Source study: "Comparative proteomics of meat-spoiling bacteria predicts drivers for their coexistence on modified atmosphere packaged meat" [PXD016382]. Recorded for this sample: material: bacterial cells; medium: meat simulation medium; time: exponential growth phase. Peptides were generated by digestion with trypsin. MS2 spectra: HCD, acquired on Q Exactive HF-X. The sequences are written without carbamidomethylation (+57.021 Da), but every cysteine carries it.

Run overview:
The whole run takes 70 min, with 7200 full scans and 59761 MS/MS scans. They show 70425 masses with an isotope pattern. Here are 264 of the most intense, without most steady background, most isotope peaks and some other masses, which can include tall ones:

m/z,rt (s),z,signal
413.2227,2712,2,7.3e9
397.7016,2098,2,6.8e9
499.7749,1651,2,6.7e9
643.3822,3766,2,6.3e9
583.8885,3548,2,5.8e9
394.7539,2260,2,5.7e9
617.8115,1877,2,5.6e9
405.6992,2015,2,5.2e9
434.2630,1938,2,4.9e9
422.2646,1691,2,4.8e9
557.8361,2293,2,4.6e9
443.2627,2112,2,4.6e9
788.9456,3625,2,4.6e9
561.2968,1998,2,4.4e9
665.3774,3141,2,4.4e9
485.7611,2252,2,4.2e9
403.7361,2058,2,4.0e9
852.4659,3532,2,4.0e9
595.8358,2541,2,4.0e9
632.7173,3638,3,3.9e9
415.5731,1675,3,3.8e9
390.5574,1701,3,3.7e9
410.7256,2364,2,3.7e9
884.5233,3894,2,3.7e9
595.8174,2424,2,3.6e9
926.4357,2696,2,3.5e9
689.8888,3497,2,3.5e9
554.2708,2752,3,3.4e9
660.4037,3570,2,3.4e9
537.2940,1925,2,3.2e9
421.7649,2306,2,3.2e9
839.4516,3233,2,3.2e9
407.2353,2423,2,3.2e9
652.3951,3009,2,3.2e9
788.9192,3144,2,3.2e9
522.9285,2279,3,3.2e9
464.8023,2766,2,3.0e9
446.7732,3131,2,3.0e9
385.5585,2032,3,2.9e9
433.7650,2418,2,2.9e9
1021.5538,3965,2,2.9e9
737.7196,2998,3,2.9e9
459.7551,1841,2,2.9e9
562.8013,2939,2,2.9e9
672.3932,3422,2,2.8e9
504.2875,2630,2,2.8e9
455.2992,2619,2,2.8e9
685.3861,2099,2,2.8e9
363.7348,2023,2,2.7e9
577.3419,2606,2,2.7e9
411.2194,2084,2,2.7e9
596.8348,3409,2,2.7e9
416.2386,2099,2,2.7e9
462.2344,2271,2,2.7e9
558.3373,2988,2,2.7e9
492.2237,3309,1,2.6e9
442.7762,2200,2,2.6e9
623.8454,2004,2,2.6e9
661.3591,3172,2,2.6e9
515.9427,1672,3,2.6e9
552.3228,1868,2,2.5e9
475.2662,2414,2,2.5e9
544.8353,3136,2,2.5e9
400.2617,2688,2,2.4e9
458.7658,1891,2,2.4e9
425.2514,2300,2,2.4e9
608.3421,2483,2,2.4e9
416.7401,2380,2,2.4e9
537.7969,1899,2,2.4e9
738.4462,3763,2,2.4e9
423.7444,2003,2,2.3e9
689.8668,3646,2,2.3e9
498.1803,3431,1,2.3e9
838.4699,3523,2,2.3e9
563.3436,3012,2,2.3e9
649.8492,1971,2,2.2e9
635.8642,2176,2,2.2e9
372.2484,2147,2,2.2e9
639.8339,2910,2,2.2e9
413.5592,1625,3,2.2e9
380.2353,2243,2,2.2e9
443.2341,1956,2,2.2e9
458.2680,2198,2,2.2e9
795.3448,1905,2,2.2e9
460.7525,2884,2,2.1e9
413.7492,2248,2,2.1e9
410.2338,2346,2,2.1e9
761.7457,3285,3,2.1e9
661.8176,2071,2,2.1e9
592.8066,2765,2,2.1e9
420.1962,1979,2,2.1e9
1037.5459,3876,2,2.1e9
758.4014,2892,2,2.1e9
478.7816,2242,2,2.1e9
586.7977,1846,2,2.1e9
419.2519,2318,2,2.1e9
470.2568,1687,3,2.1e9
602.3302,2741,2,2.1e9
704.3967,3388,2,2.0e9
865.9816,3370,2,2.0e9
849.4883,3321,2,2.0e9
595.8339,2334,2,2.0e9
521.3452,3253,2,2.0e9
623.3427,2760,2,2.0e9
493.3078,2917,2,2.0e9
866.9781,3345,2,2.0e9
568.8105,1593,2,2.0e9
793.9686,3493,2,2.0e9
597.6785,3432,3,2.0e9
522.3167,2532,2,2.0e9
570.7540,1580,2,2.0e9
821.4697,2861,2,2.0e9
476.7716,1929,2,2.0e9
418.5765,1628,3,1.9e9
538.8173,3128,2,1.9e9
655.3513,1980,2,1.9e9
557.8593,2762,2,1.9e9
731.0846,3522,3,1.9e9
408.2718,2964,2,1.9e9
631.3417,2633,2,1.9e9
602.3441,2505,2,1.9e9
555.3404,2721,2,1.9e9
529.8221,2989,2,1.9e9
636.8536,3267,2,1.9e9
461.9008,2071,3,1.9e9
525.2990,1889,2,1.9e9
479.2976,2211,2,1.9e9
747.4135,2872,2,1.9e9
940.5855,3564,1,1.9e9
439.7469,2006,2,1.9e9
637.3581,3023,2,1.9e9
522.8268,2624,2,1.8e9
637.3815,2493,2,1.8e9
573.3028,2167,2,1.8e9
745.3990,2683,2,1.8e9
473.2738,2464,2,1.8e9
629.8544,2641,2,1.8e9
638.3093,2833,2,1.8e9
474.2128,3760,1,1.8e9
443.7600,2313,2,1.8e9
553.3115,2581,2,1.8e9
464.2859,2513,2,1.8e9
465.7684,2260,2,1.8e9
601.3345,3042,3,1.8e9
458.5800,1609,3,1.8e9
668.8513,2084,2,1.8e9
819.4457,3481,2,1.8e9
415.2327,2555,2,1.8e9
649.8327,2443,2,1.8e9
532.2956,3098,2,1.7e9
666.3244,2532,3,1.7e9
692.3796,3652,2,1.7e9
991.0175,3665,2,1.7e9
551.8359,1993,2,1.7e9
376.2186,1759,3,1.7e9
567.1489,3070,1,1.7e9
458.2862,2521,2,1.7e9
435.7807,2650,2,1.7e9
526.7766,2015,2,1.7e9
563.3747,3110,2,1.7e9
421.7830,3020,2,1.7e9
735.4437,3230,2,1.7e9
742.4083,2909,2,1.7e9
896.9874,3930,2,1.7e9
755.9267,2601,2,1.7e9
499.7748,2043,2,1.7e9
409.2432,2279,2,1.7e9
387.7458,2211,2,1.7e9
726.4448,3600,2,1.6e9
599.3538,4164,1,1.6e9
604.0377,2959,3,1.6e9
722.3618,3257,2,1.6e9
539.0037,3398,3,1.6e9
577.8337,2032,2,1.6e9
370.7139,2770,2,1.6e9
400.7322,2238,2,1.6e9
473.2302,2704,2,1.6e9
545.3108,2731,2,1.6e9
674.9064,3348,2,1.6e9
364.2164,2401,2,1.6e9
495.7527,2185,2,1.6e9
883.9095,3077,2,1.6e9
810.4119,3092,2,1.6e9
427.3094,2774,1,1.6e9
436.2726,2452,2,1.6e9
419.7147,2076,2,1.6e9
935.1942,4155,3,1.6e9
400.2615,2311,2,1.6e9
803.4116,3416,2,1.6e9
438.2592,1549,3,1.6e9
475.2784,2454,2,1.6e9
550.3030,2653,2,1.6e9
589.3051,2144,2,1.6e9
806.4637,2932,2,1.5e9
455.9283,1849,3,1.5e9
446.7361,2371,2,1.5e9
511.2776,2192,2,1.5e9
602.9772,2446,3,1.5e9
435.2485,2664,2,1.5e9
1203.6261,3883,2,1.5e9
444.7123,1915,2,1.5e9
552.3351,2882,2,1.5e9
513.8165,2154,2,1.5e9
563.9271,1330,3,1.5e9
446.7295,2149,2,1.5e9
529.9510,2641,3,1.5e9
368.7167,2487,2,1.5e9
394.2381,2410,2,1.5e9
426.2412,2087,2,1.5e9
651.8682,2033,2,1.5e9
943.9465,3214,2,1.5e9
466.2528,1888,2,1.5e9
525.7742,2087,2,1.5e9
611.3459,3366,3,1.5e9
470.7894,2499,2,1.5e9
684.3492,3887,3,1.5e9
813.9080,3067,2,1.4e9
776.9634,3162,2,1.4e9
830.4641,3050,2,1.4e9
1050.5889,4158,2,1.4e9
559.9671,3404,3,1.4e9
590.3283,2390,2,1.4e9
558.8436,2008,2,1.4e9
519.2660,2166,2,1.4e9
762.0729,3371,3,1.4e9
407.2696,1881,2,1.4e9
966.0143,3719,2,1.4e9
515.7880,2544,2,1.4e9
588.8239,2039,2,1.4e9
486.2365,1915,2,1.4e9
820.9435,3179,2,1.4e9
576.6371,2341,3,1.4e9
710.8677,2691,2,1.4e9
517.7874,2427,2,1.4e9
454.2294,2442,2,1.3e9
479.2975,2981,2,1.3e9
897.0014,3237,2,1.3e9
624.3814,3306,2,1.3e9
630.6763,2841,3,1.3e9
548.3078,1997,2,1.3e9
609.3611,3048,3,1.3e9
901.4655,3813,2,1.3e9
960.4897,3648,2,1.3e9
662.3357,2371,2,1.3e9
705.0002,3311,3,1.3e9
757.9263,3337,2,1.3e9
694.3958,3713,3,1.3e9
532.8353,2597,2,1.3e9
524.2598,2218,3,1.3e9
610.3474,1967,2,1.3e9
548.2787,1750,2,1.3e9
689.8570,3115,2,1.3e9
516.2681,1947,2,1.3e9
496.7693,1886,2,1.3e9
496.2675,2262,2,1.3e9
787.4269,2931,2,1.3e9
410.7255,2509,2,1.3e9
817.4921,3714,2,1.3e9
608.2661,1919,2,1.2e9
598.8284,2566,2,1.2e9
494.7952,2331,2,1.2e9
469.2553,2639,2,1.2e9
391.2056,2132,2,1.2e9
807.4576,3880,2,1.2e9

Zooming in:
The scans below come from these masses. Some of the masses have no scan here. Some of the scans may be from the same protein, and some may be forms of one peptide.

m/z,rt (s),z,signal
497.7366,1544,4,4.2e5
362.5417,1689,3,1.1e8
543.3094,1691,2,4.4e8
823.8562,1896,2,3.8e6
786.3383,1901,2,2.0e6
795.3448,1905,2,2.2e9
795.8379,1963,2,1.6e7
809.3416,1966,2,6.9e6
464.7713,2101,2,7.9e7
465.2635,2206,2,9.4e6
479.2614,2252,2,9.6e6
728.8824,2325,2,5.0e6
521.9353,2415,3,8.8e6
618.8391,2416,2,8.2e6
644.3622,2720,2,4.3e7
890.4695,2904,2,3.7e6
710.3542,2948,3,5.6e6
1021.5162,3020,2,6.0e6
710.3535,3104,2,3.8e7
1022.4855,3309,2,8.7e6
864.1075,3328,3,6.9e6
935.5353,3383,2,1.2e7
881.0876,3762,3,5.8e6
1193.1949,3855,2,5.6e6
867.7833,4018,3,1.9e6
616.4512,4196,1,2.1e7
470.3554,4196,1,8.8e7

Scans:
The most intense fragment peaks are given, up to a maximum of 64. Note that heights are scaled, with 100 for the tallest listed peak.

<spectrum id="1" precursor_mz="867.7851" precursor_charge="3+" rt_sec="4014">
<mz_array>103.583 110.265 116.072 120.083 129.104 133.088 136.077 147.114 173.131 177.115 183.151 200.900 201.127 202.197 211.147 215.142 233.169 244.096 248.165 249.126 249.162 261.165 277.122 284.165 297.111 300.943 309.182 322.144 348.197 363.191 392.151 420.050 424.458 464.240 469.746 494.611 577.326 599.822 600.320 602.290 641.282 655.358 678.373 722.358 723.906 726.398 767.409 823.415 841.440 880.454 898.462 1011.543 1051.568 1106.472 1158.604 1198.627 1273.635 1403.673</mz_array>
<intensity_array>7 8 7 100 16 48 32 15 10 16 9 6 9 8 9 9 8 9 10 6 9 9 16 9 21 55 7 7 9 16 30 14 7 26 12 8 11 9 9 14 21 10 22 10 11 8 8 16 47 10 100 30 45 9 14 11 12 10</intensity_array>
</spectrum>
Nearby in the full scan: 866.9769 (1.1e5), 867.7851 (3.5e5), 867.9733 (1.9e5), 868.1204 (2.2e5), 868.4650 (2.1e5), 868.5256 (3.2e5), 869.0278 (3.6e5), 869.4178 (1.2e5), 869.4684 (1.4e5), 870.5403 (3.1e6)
Annotated peaks: 147.11: y1 +K, 248.17: y2 +T, 363.19: y3 +D, 464.24: y4 +T, 577.33: y5 +I, 678.37: y6 +T, 841.44: y7 +Y, 898.46: y8 +G, 1011.54: y9 +I, 1158.60: y10 +F, 1273.64: y11 +D, 655.36: b6, 726.40: b7 +A, 469.75: b9(2+) +DP, 1051.57: b10 +L, 1198.63: b11 +F, 599.82: b11(2+), 880.45: b16(2+), 116.07: y2-NH3(2+), 823.42: b8-H2O, 129.10: a2, 173.13: int. VT-CO, 183.15: int. PL-CO, 201.13: int. VT, 211.15: int. PL, 215.14: int. TI, 249.13: int. FE-CO, 277.12: int. FE, 322.14: int. GYT, 392.15: int. FED, 602.29: int. PLFED, 120.08: immonium F, 136.08: immonium Y, 600.32: b11(2+) isotope
Best match: GVTIHFADPLFEDFIGYTITDTK picked at isotope +1
Confidence: 99%
Source protein: DUF2283 domain-containing protein (BTBSAS_180045, A0A1D2KW57)

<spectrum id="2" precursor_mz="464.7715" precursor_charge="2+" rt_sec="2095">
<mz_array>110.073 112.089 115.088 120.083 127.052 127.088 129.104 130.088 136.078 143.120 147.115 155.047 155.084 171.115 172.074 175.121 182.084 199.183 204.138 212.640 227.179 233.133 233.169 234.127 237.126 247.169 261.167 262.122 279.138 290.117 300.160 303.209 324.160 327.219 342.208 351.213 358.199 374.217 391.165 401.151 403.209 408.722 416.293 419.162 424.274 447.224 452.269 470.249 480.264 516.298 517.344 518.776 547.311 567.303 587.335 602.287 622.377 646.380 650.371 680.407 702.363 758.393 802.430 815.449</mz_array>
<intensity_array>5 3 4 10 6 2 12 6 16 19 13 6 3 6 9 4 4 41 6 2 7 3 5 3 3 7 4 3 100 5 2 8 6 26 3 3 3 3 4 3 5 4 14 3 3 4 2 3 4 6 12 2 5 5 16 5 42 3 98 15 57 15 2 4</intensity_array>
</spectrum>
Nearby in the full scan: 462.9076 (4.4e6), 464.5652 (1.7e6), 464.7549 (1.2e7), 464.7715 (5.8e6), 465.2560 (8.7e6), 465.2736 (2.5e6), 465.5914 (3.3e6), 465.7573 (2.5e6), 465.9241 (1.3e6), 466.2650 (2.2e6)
Annotated peaks: 175.12: y1 +R, 403.21: y3 +NN, 516.30: y4 +I, 587.34: y5 +A, 702.36: y6 +D, 815.45: y7 +I, 227.18: b2 +LI, 342.21: b3 +D, 199.18: a2, 300.16: int. IDA, 112.09: immonium R-NH3
Best match: LIDAINNR
Confidence: 99%
Source protein: Nitroreductase family protein (ydgI, A0A1D2KAH3)

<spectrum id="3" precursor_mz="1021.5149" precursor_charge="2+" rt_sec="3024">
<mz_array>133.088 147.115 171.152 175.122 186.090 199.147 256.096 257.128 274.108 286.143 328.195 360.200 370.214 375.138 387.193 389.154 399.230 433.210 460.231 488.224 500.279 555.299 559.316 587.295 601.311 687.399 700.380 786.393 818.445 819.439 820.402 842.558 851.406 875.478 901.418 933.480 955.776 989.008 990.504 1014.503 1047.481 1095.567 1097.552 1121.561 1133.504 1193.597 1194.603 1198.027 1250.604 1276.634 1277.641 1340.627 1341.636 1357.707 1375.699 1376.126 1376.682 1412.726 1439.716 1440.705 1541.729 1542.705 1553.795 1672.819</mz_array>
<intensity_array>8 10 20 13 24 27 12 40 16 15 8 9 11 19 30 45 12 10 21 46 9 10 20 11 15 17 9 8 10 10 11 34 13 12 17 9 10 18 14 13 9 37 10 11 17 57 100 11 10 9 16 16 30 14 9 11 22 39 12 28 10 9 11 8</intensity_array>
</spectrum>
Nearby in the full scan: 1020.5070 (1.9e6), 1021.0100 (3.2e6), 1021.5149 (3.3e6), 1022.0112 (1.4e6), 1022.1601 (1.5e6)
Annotated peaks: 147.12: y1 +K, 687.40: y7, 875.48: y9 +ST, 1095.57: y11 +GY, 1357.71: y13 +YV, 1672.82: y16 +N(deam)AE, 186.09: b2 +NA, 257.13: b3 +A, 370.21: b4 +I, 286.14: int. STP
Best match: NAAIN(deam)AEYVGYSTPVAAAMK
Confidence: 85%
Also possible: none of these - 15%
Source protein: Spermidine/putrescine ABC transporter substrate-binding protein (CNY62_08515, A0A1D2LED4)

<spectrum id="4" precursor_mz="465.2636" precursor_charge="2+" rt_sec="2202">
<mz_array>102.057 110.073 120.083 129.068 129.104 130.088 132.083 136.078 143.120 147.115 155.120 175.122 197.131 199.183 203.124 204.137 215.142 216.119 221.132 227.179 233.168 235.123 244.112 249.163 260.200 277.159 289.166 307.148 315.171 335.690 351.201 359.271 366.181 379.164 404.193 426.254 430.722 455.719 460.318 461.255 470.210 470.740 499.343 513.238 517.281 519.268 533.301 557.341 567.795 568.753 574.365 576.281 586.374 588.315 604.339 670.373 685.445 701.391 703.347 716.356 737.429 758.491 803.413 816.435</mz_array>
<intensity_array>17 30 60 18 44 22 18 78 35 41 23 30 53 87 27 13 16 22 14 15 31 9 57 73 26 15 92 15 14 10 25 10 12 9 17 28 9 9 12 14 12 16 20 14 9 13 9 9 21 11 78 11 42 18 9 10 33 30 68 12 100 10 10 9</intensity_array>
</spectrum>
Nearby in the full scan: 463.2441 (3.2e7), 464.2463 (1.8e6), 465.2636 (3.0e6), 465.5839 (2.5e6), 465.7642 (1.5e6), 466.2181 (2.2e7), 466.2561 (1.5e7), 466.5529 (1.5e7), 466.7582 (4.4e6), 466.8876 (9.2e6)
Relative to scan 2, this peptide measures about 0.98 Da heavier. The peaks in common include scan 2's b2 and y1. Shifted by that mass: that scan's y3 to 404.19, y4 to 517.28, y5 to 588.32, y6 to 703.35, y7 to 816.44.
Annotated peaks: 175.12: y1 +R, 289.17: y2 +N, 404.19: y3 +N(deam), 517.28: y4 +I, 588.32: y5 +A, 703.35: y6 +D, 816.44: y7 +I, 227.18: b2 +LI, 199.18: a2
Best match: LIDAIN(deam)NR
Confidence: 95%
Source protein: Nitroreductase family protein (ydgI, A0A1D2KAH3)

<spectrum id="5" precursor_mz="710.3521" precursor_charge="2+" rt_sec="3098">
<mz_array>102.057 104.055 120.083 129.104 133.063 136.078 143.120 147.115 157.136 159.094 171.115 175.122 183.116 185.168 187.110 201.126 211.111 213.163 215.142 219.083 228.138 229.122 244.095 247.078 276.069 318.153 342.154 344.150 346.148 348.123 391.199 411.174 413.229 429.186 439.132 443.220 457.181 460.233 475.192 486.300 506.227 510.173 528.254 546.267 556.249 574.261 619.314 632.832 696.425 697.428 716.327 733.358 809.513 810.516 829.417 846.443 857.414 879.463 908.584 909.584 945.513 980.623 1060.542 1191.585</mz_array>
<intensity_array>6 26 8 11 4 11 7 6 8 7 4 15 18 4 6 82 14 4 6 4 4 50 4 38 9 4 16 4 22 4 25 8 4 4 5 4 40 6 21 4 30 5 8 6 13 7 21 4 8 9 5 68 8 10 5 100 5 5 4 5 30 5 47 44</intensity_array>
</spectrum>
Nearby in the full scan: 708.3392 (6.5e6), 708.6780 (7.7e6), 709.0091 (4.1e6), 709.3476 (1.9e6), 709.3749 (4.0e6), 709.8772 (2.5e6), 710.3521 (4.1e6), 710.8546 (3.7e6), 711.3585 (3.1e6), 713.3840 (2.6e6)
Annotated peaks: 175.12: y1 +R, 391.20: y3 +SE, 506.23: y4 +D, 619.31: y5 +I, 733.36: y6 +N, 846.44: y7 +L, 945.51: y8 +V, 1060.54: y9 +D, 1191.59: y10 +M, 229.12: b2 +EV, 475.19: b4 +MD, 574.26: b5 +V, 716.33: y6-NH3, 829.42: y7-NH3, 211.11: b2-H2O, 342.15: b3-H2O, 457.18: b4-H2O, 556.25: b5-H2O, 102.06: a1, 201.13: a2, 546.27: a5, 185.17: int. VL-CO, 213.16: int. VL, 219.08: int. MD-CO, 228.14: int. LN, 247.08: int. MD, 346.15: int. VMD, 104.06: immonium M
Best match: EVMDVLNIDSER
Confidence: 99%
Source protein: Nitroreductase family protein (ydgI, A0A1D2KAH3)

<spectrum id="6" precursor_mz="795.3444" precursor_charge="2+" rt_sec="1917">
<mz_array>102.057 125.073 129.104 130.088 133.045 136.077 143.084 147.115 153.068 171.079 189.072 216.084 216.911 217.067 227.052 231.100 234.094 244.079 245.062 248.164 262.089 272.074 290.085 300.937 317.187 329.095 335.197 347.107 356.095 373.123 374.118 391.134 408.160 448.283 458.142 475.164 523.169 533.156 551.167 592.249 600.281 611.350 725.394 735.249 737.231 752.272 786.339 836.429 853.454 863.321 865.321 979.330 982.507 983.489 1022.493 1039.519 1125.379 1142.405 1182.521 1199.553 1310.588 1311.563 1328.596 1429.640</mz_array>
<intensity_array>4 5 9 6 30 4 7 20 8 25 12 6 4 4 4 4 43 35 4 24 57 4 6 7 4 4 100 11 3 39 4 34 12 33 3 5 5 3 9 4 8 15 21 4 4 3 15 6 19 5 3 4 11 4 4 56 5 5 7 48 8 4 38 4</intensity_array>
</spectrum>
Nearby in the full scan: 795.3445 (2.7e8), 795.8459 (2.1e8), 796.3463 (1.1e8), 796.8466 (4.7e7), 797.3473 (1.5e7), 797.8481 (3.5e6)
Annotated peaks: 147.12: y1 +K, 248.16: y2 +T, 335.20: y3 +S, 448.28: y4 +I, 611.35: y5 +Y, 725.39: y6 +N, 853.45: y7 +Q, 982.51: y8 +E, 1039.52: y9 +G, 1199.55: y10 +C, 600.28: y10(2+), 1328.60: y11 +E, 1429.64: y12 +T, 262.09: b2 +CT, 391.13: b3 +E, 551.17: b4 +C, 737.23: b6 +GE, 979.33: b8 +QN, 1142.41: b9 +Y, 129.10: y1-H2O, 130.09: y1-NH3, 317.19: y3-H2O, 836.43: y7-NH3, 1022.49: y9-NH3, 1182.52: y10-NH3, 1310.59: y11-H2O, 1311.56: y11-NH3, 244.08: b2-H2O, 373.12: b3-H2O, 533.16: b4-H2O, 1125.38: b9-NH3, 133.05: a1, 234.09: a2, 523.17: a4, 786.34: precursor-H2O(2+), 231.10: int. TE, 272.07: int. EC-H2O, 290.09: int. EC, 329.10: int. ECG-H2O, 347.11: int. ECG, 475.16: int. CGEQ, 102.06: immonium E, 136.08: immonium Y
Best match: CTECGEQNYISTK
Confidence: 99%
Source protein: Large ribosomal subunit protein bL33 (rpmG, A0A1D2L7K7)

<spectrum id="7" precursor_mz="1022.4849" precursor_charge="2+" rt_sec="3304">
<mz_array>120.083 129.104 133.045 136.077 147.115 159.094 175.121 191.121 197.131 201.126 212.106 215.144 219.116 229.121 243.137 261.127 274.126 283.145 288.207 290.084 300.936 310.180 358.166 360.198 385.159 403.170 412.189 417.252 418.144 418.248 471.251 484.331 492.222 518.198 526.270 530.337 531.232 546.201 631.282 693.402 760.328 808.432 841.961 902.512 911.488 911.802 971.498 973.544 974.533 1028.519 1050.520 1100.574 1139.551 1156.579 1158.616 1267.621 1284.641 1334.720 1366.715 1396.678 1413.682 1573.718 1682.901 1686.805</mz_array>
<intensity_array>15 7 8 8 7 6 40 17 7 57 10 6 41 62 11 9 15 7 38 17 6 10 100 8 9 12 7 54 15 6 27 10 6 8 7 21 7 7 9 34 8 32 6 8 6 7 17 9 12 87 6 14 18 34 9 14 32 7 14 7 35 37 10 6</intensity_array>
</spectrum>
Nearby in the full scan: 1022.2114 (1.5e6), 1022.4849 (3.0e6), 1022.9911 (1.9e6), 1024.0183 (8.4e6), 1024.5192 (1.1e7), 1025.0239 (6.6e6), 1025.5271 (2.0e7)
Annotated peaks: 175.12: y1 +R, 288.21: y2 +I, 417.25: y3 +E, 530.34: y4 +I, 693.40: y5 +Y, 808.43: y6 +D, 971.50: y7 +Y, 1028.52: y8 +G, 1156.58: y9 +Q, 1284.64: y10 +Q, 1413.68: y11 +E, 1573.72: y12 +C, 1686.81: y13 +L, 229.12: b2 +DL, 358.17: b3 +E, 471.25: b4 +L, 631.28: b5 +C, 760.33: b6 +E, 1139.55: y9-NH3, 1267.62: y10-NH3, 201.13: a2, 215.14: int. LE-CO, 243.14: int. LE, 274.13: int. LC, 290.08: int. CE, 385.16: int. ELC-H2O, 403.17: int. ELC, 418.14: int. CEQ, 531.23: int. LCEQ, 133.05: immonium C(cam), 136.08: immonium Y
Best match: DLELCEQQGYDYIEIR
Confidence: 99%
Source protein: Sugar phosphate isomerase/epimerase (CNY62_11325, A0A1D2LHV8)

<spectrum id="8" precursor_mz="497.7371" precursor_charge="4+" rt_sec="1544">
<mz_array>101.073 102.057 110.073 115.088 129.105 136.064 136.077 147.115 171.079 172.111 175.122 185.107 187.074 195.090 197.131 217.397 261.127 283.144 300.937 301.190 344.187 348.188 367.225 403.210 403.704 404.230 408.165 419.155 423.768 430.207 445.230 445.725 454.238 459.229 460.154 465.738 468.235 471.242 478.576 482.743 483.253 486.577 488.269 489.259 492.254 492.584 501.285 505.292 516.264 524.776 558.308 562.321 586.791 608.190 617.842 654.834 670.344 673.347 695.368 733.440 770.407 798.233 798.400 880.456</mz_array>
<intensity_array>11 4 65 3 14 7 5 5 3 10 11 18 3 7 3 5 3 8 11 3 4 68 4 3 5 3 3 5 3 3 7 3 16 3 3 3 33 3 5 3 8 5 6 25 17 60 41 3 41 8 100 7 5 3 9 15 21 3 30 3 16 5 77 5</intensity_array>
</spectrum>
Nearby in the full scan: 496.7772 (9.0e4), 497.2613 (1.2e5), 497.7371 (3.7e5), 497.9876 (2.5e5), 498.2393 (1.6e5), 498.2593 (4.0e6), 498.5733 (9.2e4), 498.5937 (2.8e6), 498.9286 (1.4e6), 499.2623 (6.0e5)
Annotated peaks: 175.12: y1 +R, 733.44: y6, 367.23: y6(2+), 423.77: y7(2+) +I, 505.29: y8(2+) +Y, 562.32: y9(2+) +N, 608.19: b5, 617.84: y10-NH3(2+), 101.07: immonium Q, 102.06: immonium E, 136.08: immonium Y
Best match: CTECGEQNYISTKNKR
Confidence: 85%
Also possible: none of these - 15%
Source protein: Large ribosomal subunit protein bL33 (rpmG, A0A1D2L7K7)

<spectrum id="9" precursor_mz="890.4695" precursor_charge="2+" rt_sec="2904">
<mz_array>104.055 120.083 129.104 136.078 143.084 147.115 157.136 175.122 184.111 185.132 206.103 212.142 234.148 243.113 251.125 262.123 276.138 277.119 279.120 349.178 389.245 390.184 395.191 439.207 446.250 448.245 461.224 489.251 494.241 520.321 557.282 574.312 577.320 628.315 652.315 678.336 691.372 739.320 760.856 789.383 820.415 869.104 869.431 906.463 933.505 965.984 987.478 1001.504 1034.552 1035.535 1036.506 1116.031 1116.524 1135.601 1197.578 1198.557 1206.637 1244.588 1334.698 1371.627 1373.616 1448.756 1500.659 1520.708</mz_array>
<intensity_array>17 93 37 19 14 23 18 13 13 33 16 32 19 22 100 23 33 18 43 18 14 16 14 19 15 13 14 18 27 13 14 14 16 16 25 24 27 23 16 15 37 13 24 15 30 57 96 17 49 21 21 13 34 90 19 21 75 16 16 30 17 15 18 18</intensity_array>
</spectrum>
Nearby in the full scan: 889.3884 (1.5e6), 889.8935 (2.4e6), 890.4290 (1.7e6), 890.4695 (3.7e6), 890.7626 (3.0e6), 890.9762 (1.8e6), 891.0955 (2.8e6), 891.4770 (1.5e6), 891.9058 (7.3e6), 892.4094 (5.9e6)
Annotated peaks: 147.12: y1 +K, 389.25: y3 +LE, 691.37: y6 +NST, 820.42: y7 +E, 933.51: y8 +L, 1034.55: y9 +T, 1135.60: y10 +T, 1206.64: y11 +A, 1334.70: y12 +Q, 185.13: b2 +LA, 446.25: b4 +FN, 574.31: b5 +Q, 129.10: y1-H2O, 557.28: b5-NH3, 628.32: b6-NH3, 157.14: a2, 390.18: int. FNQ, 461.22: int. AFNQ, 120.08: immonium F
Best match: LAFNQATTLENSTLEK
Confidence: 99%
Source protein: Sugar phosphate isomerase/epimerase (CNY62_11325, A0A1D2LHV8)

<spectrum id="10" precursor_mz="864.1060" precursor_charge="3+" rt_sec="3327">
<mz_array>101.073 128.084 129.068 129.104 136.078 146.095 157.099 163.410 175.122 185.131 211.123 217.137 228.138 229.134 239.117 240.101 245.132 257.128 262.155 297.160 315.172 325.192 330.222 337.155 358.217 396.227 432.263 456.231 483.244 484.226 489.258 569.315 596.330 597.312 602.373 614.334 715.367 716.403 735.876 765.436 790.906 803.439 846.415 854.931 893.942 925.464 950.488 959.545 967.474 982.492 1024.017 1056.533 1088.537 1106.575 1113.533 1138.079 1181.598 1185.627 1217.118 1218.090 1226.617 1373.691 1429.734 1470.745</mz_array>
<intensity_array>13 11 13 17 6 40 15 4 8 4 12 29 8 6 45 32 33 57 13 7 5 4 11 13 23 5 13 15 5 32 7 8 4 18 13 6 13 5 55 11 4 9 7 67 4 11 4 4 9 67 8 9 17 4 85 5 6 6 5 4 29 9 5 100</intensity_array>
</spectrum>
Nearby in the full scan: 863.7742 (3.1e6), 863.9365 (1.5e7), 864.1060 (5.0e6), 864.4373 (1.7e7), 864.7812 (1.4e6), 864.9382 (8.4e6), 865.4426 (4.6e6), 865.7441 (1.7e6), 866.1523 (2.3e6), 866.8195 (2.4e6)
Annotated peaks: 175.12: y1 +R, 716.40: y6, 967.47: y15(2+), 1024.02: y16(2+) +L, 1088.54: y17(2+) +E, 1138.08: y18(2+) +V, 1181.60: y19(2+) +S, 1217.12: y20(2+) +A, 157.10: b2 +GV, 228.14: b3 +A, 315.17: b4 +S, 803.44: b8, 959.55: b9 +R, 893.94: b15(2+), 1056.53: y17-CH4SO(2+), 297.16: b4-H2O, 396.23: b5-H2O, 129.10: a2, 101.07: immonium Q, 136.08: immonium Y
Best match: GVASVELFRPEYYQM(ox)SAEEVIR picked at isotope +1
Confidence: 90%
Source protein: Sugar phosphate isomerase/epimerase (CNY62_11325, A0A1D2LHV8)

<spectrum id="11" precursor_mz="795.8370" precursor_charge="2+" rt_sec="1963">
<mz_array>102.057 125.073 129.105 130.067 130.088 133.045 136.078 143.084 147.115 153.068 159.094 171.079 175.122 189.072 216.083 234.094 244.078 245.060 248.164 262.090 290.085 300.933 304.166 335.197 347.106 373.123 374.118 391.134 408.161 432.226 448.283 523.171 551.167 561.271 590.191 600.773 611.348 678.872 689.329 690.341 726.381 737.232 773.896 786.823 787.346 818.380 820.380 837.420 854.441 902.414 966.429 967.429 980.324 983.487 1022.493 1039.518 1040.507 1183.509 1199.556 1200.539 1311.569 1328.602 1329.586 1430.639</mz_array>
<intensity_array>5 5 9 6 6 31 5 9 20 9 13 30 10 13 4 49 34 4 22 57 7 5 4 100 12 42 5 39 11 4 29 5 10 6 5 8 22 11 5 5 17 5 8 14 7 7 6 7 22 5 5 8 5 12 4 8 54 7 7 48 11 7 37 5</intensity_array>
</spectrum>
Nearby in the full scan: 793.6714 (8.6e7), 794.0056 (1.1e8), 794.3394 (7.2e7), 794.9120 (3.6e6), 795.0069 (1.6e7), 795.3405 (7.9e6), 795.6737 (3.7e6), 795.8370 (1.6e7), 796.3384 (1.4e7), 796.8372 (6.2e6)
Against scan 6, this peptide measures about 0.99 Da heavier. Shared peaks include that scan's b3, b4, b6, y1, y2, y3, y4 and y5. Shifted by that mass: that scan's b8 to 980.32, y6 to 726.38, y7 to 854.44, y8 to 983.49, y9 to 1040.51.
Annotated peaks: 147.12: y1 +K, 248.16: y2 +T, 335.20: y3 +S, 448.28: y4 +I, 611.35: y5 +Y, 726.38: y6 +N(deam), 854.44: y7 +Q, 983.49: y8 +E, 1040.51: y9 +G, 1200.54: y10 +C, 600.77: y10(2+), 1329.59: y11 +E, 1430.64: y12 +T, 262.09: b2 +CT, 391.13: b3 +E, 551.17: b4 +C, 737.23: b6 +GE, 980.32: b8 +QN(deam), 129.11: y1-H2O, 130.09: y1-NH3, 837.42: y7-NH3, 1022.49: y9-H2O, 1183.51: y10-NH3, 1311.57: y11-H2O, 244.08: b2-H2O, 373.12: b3-H2O, 133.05: a1, 234.09: a2, 523.17: a4, 290.09: int. EC, 347.11: int. ECG, 102.06: immonium E, 136.08: immonium Y
Best match: CTECGEQN(deam)YISTK
Confidence: 99%
Source protein: Large ribosomal subunit protein bL33 (rpmG, A0A1D2L7K7)

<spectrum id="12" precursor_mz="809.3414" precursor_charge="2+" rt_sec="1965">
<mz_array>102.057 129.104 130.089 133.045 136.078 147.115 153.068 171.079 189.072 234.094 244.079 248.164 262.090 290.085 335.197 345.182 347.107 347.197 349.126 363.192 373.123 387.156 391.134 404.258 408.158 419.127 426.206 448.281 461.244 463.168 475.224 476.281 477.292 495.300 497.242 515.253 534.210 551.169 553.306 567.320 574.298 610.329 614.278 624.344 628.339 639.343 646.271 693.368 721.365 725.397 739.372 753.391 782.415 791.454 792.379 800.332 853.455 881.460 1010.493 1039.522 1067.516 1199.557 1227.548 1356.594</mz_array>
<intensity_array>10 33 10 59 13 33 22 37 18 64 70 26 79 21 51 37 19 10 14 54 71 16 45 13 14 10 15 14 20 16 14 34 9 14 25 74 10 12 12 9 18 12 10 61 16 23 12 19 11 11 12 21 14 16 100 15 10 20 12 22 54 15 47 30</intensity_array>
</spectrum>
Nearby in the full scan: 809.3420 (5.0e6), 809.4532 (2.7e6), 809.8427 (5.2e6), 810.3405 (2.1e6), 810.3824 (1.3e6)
Relative to scan 6, this peptide measures about 27.99 Da heavier. Shared peaks include that scan's b2, b3, b4, y1 and y2. Moved by the same mass: scan 6's y3 to 363.19, y4 to 476.28, y5 to 639.34, y6 to 753.39, y8 to 1010.49.
Annotated peaks: 147.12: y1 +K, 248.16: y2 +T, 363.19: y3 +S(fo), 476.28: y4 +I, 639.34: y5 +Y, 753.39: y6 +N, 1010.49: y8 +EQ, 1067.52: y9 +G, 1227.55: y10 +C, 614.28: y10(2+), 1356.59: y11 +E, 262.09: b2 +CT, 391.13: b3 +E, 551.17: b4 +C, 129.10: y1-H2O, 130.09: y1-NH3, 345.18: y3-H2O, 497.24: y8-NH3(2+), 244.08: b2-H2O, 373.12: b3-H2O, 133.05: a1, 234.09: a2, 800.33: precursor-H2O(2+), 290.09: int. EC, 347.11: int. ECG, 102.06: immonium E, 136.08: immonium Y
Best match: CTECGEQNYIS(fo)TK
Confidence: 85%
Also possible: none of these - 15%
Source protein: Large ribosomal subunit protein bL33 (rpmG, A0A1D2L7K7)

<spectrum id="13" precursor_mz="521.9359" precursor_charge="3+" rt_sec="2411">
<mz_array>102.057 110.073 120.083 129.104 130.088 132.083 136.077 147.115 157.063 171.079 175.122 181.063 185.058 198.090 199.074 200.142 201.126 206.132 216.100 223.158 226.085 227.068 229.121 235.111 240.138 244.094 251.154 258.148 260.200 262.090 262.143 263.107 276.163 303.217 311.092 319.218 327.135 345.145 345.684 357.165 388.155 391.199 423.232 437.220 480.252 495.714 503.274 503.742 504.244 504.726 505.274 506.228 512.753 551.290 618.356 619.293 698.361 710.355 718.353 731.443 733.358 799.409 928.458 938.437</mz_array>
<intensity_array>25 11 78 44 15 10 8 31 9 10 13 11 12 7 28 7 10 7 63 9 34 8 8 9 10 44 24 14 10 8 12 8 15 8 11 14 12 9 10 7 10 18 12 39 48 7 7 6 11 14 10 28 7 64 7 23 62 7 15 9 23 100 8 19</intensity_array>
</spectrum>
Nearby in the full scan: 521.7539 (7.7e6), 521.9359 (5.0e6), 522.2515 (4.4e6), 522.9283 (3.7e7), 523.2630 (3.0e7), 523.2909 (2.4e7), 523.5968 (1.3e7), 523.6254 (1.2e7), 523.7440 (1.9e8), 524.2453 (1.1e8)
Compared with scan 5, the neutral mass is about 144.10 Da heavier. Recurring here: scan 5's y1, y3, y4 and y6. Moved by the same mass: that scan's b5 to 718.35 (b6 here).
Annotated peaks: 175.12: y1 +R, 391.20: y3 +SE, 506.23: y4 +D, 733.36: y6 +NI, 258.15: b2 +KE, 718.35: b6, 240.14: b2-H2O, 928.46: b8-NH3, 102.06: immonium E
Best match: KEVM(ox)DVLNIDSER
Confidence: 90%
Source protein: Nitroreductase family protein (ydgI, A0A1D2KAH3)
Looks chimeric with: NETFAGFEK, 2+, precursor 521.75. Ions: 147.12: y1, 244.09: b2, 345.15: b3, 423.23: y3, 480.25: y4, 551.29: y5, 698.36: y6, 799.41: y7

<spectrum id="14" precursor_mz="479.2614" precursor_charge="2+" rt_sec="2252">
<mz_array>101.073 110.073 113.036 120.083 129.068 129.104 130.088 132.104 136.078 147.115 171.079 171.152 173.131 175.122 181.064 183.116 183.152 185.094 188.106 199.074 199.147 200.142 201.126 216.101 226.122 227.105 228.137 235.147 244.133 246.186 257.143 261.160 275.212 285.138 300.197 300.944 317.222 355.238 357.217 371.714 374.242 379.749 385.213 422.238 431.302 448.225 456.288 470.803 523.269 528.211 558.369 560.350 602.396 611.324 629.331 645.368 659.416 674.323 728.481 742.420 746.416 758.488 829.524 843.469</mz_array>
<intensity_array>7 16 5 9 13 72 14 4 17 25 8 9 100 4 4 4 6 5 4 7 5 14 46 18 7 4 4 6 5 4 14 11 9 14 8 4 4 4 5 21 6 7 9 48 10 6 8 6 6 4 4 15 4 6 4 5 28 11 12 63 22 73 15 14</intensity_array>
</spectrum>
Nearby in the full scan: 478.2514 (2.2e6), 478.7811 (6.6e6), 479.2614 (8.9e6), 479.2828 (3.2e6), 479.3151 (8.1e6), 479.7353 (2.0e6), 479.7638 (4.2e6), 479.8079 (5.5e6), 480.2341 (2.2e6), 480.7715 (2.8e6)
Annotated peaks: 132.10: y1 +L, 645.37: y5, 742.42: y6 +P, 371.71: y6(2+), 216.10: b2 +TN, 199.07: b2-NH3, 188.11: a2
Best match: TNPERVEL
Confidence: 25%
Also possible: none of these - 75%
Source protein: Large ribosomal subunit protein bL33 (rpmG, A0A1D2L7K7), if the peptide is right

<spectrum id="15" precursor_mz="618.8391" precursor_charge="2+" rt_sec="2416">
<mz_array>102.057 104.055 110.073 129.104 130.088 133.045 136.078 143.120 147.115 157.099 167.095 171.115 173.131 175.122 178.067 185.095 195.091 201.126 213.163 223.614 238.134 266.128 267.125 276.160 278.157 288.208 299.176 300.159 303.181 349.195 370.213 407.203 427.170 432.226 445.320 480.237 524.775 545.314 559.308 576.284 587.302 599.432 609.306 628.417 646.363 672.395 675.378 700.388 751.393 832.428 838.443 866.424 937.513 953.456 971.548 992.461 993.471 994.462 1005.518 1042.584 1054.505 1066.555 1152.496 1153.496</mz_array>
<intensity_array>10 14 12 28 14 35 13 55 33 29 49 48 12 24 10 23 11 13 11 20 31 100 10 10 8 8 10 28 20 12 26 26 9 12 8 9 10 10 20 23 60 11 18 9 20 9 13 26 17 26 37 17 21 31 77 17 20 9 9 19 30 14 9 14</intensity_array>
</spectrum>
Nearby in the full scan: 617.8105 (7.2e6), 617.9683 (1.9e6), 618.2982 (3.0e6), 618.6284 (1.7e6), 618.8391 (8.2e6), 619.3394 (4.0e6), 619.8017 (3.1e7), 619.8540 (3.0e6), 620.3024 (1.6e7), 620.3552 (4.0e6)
Annotated peaks: 147.12: y1 +K, 445.32: y4 +LGK, 675.38: y6 +DD, 838.44: y7 +Y, 937.51: y8 +V, 1066.56: y9 +E, 171.12: b2 +GL, 300.16: b3 +E, 129.10: y1-H2O, 130.09: y1-NH3, 524.78: y9-H2O(2+), 143.12: a2, 102.06: immonium E, 136.08: immonium Y
Best match: GLEVYDDLGKK
Confidence: 99%
Source protein: Spermidine/putrescine ABC transporter substrate-binding protein (CNY62_08515, A0A1D2LED4)

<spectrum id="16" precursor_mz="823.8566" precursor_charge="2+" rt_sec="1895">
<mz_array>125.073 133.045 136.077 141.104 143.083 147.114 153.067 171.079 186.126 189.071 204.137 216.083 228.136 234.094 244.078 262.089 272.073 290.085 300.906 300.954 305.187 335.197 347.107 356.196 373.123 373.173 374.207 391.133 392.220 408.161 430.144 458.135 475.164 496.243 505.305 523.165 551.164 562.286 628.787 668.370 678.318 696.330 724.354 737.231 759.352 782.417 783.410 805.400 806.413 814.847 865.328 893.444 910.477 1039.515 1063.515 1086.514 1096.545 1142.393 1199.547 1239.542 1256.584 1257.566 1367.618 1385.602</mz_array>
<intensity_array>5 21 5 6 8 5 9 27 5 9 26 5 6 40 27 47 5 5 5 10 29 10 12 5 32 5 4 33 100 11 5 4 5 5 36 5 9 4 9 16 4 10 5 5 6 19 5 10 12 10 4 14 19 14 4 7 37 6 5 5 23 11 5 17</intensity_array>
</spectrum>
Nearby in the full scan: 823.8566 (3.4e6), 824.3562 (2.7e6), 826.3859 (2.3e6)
Annotated peaks: none
Best match: unidentified

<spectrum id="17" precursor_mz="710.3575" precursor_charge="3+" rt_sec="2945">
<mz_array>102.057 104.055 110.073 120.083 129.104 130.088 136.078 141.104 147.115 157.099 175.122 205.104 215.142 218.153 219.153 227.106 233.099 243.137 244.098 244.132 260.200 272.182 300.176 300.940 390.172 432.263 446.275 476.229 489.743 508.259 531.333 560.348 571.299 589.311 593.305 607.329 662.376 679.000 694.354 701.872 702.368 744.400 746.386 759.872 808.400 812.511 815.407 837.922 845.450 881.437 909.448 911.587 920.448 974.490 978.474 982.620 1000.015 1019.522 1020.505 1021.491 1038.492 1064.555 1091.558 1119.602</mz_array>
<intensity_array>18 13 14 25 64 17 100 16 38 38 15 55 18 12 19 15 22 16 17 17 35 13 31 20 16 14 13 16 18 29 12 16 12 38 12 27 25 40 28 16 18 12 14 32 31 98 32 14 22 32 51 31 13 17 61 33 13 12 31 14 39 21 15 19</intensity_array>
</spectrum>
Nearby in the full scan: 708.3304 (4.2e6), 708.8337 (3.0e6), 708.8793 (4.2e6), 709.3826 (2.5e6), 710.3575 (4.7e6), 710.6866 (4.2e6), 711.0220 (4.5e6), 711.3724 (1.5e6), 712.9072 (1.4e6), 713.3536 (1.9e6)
Annotated peaks: 147.12: y1 +K, 260.20: y2 +L, 593.31: y5 +M(ox)AD, 694.35: y6 +T, 808.40: y7 +N, 909.45: y8 +T, 1038.49: y9 +E, 233.10: b2 +TM, 476.23: b4 +DK, 589.31: b5 +L, 815.41: b7 +PE, 978.47: b8 +Y, 489.74: b8(2+), 1091.56: b9 +L, 129.10: y1-H2O, 130.09: y1-NH3, 744.40: y7-CH4SO, 845.45: y8-CH4SO, 974.49: y9-CH4SO, 571.30: b5-H2O, 759.87: b13-H2O(2+), 205.10: a2, 390.17: int. PEY, 102.06: immonium E, 104.06: immonium M, 136.08: immonium Y
Best match: TMDKLPEYLETNTM(ox)ADLK
Confidence: 90%
Source protein: Sugar phosphate isomerase/epimerase (CNY62_11325, A0A1D2LHV8)

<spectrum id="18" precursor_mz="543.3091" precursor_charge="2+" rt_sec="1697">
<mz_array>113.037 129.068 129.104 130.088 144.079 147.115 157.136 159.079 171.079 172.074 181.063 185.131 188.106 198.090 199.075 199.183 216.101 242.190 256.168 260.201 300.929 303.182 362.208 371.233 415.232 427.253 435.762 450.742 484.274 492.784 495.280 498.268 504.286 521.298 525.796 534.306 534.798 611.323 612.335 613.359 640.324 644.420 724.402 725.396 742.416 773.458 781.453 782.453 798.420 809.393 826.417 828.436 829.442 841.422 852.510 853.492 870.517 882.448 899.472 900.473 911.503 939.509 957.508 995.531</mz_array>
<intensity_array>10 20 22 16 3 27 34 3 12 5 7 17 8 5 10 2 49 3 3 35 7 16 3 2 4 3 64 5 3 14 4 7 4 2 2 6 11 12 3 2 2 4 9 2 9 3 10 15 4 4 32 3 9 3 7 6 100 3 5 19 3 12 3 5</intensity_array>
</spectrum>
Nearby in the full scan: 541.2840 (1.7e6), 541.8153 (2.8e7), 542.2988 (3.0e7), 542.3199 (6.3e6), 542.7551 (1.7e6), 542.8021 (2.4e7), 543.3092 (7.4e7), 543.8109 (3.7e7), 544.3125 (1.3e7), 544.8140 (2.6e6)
Annotated peaks: 147.12: y1 +K, 260.20: y2 +L, 644.42: y5 +RVE, 773.46: y6 +E, 870.52: y7 +P, 435.76: y7(2+), 492.78: y8(2+) +N, 216.10: b2 +TN, 826.42: b7, 939.51: b8 +L, 129.10: y1-H2O, 130.09: y1-NH3, 242.19: y2-H2O, 371.23: y3-H2O, 852.51: y7-H2O, 853.49: y7-NH3, 427.25: y7-NH3(2+), 484.27: y8-NH3(2+), 198.09: b2-H2O, 199.08: b2-NH3, 809.39: b7-NH3, 188.11: a2, 798.42: a7, 911.50: a8, 534.31: precursor-H2O(2+), 534.80: precursor-NH3(2+), 611.32: int. PERVE
Best match: TNPERVELK
Confidence: 99%
Source protein: Large ribosomal subunit protein bL33 (rpmG, A0A1D2L7K7)

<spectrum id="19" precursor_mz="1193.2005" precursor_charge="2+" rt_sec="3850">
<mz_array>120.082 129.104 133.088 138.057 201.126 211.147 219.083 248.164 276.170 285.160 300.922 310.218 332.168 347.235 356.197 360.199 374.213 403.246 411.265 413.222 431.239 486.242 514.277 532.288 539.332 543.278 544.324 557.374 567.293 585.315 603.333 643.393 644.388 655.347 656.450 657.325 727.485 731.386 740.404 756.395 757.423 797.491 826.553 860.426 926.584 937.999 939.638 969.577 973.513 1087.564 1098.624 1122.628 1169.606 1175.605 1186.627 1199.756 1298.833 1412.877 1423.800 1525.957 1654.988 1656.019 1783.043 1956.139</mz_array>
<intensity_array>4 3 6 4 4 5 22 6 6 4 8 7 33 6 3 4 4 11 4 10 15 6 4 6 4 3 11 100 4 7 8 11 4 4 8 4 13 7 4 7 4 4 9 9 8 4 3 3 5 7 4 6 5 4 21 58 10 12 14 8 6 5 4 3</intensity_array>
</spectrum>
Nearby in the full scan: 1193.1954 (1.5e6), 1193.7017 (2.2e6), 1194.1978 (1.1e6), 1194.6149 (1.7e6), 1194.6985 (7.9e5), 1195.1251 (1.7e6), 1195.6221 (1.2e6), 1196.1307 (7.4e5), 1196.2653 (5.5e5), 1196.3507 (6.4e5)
Annotated peaks: 248.16: y2 +TK, 347.24: y3 +V, 557.37: y5 +PL, 656.45: y6 +V, 727.49: y7 +A, 826.55: y8 +V, 939.64: y9 +I, 1199.76: y11 +PY, 1298.83: y12 +V, 1412.88: y13 +N, 1525.96: y14 +L, 1654.99: y15 +E, 1783.04: y16 +Q, 219.08: b2 +AM(ox), 332.17: b3 +L, 431.24: b4 +V, 532.29: b5 +T, 603.33: b6 +A, 731.39: b7 +Q, 860.43: b8 +E, 973.51: b9 +L, 1087.56: b10 +N, 1186.63: b11 +V, 129.10: y1-H2O, 969.58: y18-NH3(2+), 413.22: b4-H2O, 514.28: b5-H2O, 585.32: b6-H2O, 1122.63: b11-CH4SO, 1169.61: b11-NH3, 403.25: a4, 201.13: int. VT, 211.15: int. PL, 310.22: int. VPL, 360.20: int. M(ox)LV, 374.21: int. PYI, 411.27: int. PLVT, 544.32: int. PYIVA, 643.39: int. PYIVAV
Best match: AM(ox)LVTAQELNVPYIVAVPLVTK
Confidence: 99%
Source protein: Sugar phosphate isomerase/epimerase (CNY62_11325, A0A1D2LHV8)

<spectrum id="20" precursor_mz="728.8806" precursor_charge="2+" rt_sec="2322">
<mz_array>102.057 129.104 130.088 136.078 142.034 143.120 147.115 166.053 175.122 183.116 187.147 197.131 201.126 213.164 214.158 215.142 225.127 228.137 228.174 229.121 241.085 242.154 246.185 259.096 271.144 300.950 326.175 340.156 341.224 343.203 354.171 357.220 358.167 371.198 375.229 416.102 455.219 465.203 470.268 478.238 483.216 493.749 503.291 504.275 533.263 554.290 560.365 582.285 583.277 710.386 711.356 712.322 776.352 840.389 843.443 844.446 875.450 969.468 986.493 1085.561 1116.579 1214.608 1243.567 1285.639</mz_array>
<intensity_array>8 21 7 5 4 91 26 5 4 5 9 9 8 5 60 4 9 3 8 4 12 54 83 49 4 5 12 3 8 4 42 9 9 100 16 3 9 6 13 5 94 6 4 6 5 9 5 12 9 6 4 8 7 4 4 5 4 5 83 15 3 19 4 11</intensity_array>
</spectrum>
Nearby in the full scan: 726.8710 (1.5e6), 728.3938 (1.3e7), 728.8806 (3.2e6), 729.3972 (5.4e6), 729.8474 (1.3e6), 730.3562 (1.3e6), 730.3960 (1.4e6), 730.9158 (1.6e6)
Annotated peaks: none
Best match: no reliable match

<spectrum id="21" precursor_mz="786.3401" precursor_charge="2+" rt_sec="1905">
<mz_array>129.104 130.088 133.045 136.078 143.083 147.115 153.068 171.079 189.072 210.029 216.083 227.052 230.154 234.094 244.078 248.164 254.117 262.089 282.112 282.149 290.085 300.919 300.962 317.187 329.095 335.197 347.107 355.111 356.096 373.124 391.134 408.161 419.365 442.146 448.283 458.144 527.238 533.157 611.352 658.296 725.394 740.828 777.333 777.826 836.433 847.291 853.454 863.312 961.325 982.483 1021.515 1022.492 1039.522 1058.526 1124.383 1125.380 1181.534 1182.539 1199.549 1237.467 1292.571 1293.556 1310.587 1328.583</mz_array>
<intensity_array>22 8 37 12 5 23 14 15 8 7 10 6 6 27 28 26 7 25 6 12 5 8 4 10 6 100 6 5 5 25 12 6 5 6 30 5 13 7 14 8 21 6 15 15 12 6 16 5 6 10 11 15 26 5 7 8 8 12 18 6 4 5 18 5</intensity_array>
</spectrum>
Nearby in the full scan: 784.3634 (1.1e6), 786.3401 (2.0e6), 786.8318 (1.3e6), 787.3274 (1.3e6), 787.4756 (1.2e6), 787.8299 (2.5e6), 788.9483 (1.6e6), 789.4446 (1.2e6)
Against scan 6, the neutral mass is about 18.01 Da lighter. Recurring here: scan 6's y2, y3, y4, y5, y6, y7, y9 and y10. Shifted by that mass: scan 6's b3 to 373.12, b4 to 533.16, b8 to 961.33, b9 to 1124.38, y11 to 1310.59.
Annotated peaks: 147.12: y1 +K, 248.16: y2 +T, 335.20: y3 +S, 448.28: y4 +I, 611.35: y5 +Y, 725.39: y6 +N, 853.45: y7 +Q, 1039.52: y9 +GE, 1199.55: y10 +C, 1310.59: y11 +E(-h2o), 262.09: b2 +CT, 373.12: b3 +E(-h2o), 533.16: b4 +C, 847.29: b7 +GEQ, 961.33: b8 +N, 1124.38: b9 +Y, 1237.47: b10 +I, 129.10: y1-H2O, 130.09: y1-NH3, 230.15: y2-H2O, 317.19: y3-H2O, 836.43: y7-NH3, 1021.52: y9-H2O, 1022.49: y9-NH3, 1181.53: y10-H2O, 1182.54: y10-NH3, 1292.57: y11-H2O, 1293.56: y11-NH3, 244.08: b2-H2O, 355.11: b3-H2O, 133.05: a1, 234.09: a2, 777.33: precursor-H2O(2+), 777.83: precursor-NH3(2+), 329.10: int. E(-h2o)CG, 347.11: int. CGE, 458.14: int. E(-h2o)CGE, 136.08: immonium Y, 1125.38: b9 isotope
Best match: CTE(-h2o)CGEQNYISTK
Confidence: 85%
Also possible: none of these - 15%
Source protein: Large ribosomal subunit protein bL33 (rpmG, A0A1D2L7K7)

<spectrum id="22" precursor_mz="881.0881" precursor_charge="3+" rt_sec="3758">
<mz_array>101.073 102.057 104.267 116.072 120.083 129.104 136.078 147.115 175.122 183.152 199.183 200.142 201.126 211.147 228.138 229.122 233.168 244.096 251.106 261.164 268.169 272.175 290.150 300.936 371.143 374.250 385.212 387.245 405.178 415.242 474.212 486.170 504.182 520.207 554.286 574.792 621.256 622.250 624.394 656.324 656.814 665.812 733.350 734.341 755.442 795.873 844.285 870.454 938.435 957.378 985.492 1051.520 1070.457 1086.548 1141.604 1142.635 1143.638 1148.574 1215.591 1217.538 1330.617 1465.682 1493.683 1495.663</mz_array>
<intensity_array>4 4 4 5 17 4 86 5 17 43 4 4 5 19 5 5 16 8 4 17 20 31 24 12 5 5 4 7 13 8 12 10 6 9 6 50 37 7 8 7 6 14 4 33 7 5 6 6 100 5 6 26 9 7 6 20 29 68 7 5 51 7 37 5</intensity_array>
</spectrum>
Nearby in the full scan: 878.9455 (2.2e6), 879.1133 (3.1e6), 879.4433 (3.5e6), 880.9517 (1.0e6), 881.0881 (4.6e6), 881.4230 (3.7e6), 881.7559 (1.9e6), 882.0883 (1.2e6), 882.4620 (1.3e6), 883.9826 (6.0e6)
Annotated peaks: 175.12: y1 +R, 290.15: y2 +D, 405.18: y3 +D, 520.21: y4 +D, 621.26: y5 +T, 734.34: y6 +L, 938.44: y8 +GF, 1051.52: y9 +I, 1148.57: y10 +P, 574.79: y10(2+), 656.32: y11(2+) +Y, 261.16: b2 +IF, 374.25: b3 +I, 624.39: b5 +LH, 755.44: b6 +M, 985.49: b8 +DD, 1086.55: b9 +T, 1215.59: b10 +E, 1330.62: b11 +D, 665.81: b11(2+), 1493.68: b12 +Y, 795.87: b13(2+) +P, 233.17: a2, 1465.68: a12, 183.15: int. PI-CO, 211.15: int. PI, 268.17: int. PIG, 415.24: int. PIGF, 102.06: immonium E, 120.08: immonium F, 136.08: immonium Y
Best match: IFILHMDDTEDYPIGFLTDDDR
Confidence: 99%
Source protein: Sugar phosphate isomerase/epimerase (CNY62_11325, A0A1D2LHV8)

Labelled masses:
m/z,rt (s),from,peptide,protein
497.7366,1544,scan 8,CTECGEQNYISTKNKR,rpmG
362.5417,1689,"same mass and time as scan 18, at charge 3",TNPERVELK,rpmG
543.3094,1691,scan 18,TNPERVELK,rpmG
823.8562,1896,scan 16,not assigned,-
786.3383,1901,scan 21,CTE(-h2o)CGEQNYISTK,rpmG
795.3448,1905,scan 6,CTECGEQNYISTK,rpmG
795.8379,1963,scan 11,CTECGEQN(deam)YISTK,rpmG
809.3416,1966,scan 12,CTECGEQNYIS(fo)TK,rpmG
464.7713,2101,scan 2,LIDAINNR,ydgI
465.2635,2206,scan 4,LIDAIN(deam)NR,ydgI
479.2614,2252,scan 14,TNPERVEL (only a guess),"rpmG, if the peptide is right"
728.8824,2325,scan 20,not assigned,-
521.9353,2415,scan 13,KEVM(ox)DVLNIDSER,ydgI
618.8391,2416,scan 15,GLEVYDDLGKK,Spermidine/putrescine ABC transporter substrate-binding protein (A0A1D2LED4)
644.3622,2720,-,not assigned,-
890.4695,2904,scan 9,LAFNQATTLENSTLEK,Sugar phosphate isomerase/epimerase (A0A1D2LHV8)
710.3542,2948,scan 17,TMDKLPEYLETNTM(ox)ADLK,Sugar phosphate isomerase/epimerase (A0A1D2LHV8)
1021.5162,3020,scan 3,NAAIN(deam)AEYVGYSTPVAAAMK,Spermidine/putrescine ABC transporter substrate-binding protein (A0A1D2LED4)
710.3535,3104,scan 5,EVMDVLNIDSER,ydgI
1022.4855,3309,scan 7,DLELCEQQGYDYIEIR,Sugar phosphate isomerase/epimerase (A0A1D2LHV8)
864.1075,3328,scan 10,GVASVELFRPEYYQM(ox)SAEEVIR picked at isotope +1,Sugar phosphate isomerase/epimerase (A0A1D2LHV8)
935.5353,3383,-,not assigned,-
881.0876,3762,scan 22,IFILHMDDTEDYPIGFLTDDDR,Sugar phosphate isomerase/epimerase (A0A1D2LHV8)
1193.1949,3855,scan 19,AM(ox)LVTAQELNVPYIVAVPLVTK,Sugar phosphate isomerase/epimerase (A0A1D2LHV8)
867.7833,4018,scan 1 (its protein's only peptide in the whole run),GVTIHFADPLFEDFIGYTITDTK picked at isotope +1,DUF2283 domain-containing protein (A0A1D2KW57) (rests on one peptide)
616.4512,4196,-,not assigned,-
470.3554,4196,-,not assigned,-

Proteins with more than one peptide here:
- Scans 2, 4, 5 and 13: 3 peptides of Nitroreductase family protein (ydgI, A0A1D2KAH3). These scans cover residues 7-14 and 166-178 of its 218 residues.
- Scans 3 and 15: 2 peptides of Spermidine/putrescine ABC transporter substrate-binding protein (CNY62_08515, A0A1D2LED4). These scans cover residues 290-309 and 330-340 of its 357 residues.
- Scans 6, 8, 11, 12, 18 and 21: 3 peptides of Large ribosomal subunit protein bL33 (rpmG, A0A1D2L7K7). These scans cover residues 9-33 of its 49 residues. Scan 14 may belong here too.
- Scans 7, 9, 10, 17, 19 and 22: 6 peptides of Sugar phosphate isomerase/epimerase (CNY62_11325, A0A1D2LHV8). These scans cover residues 3-52, 88-109, 196-217 and 241-262 of its 276 residues.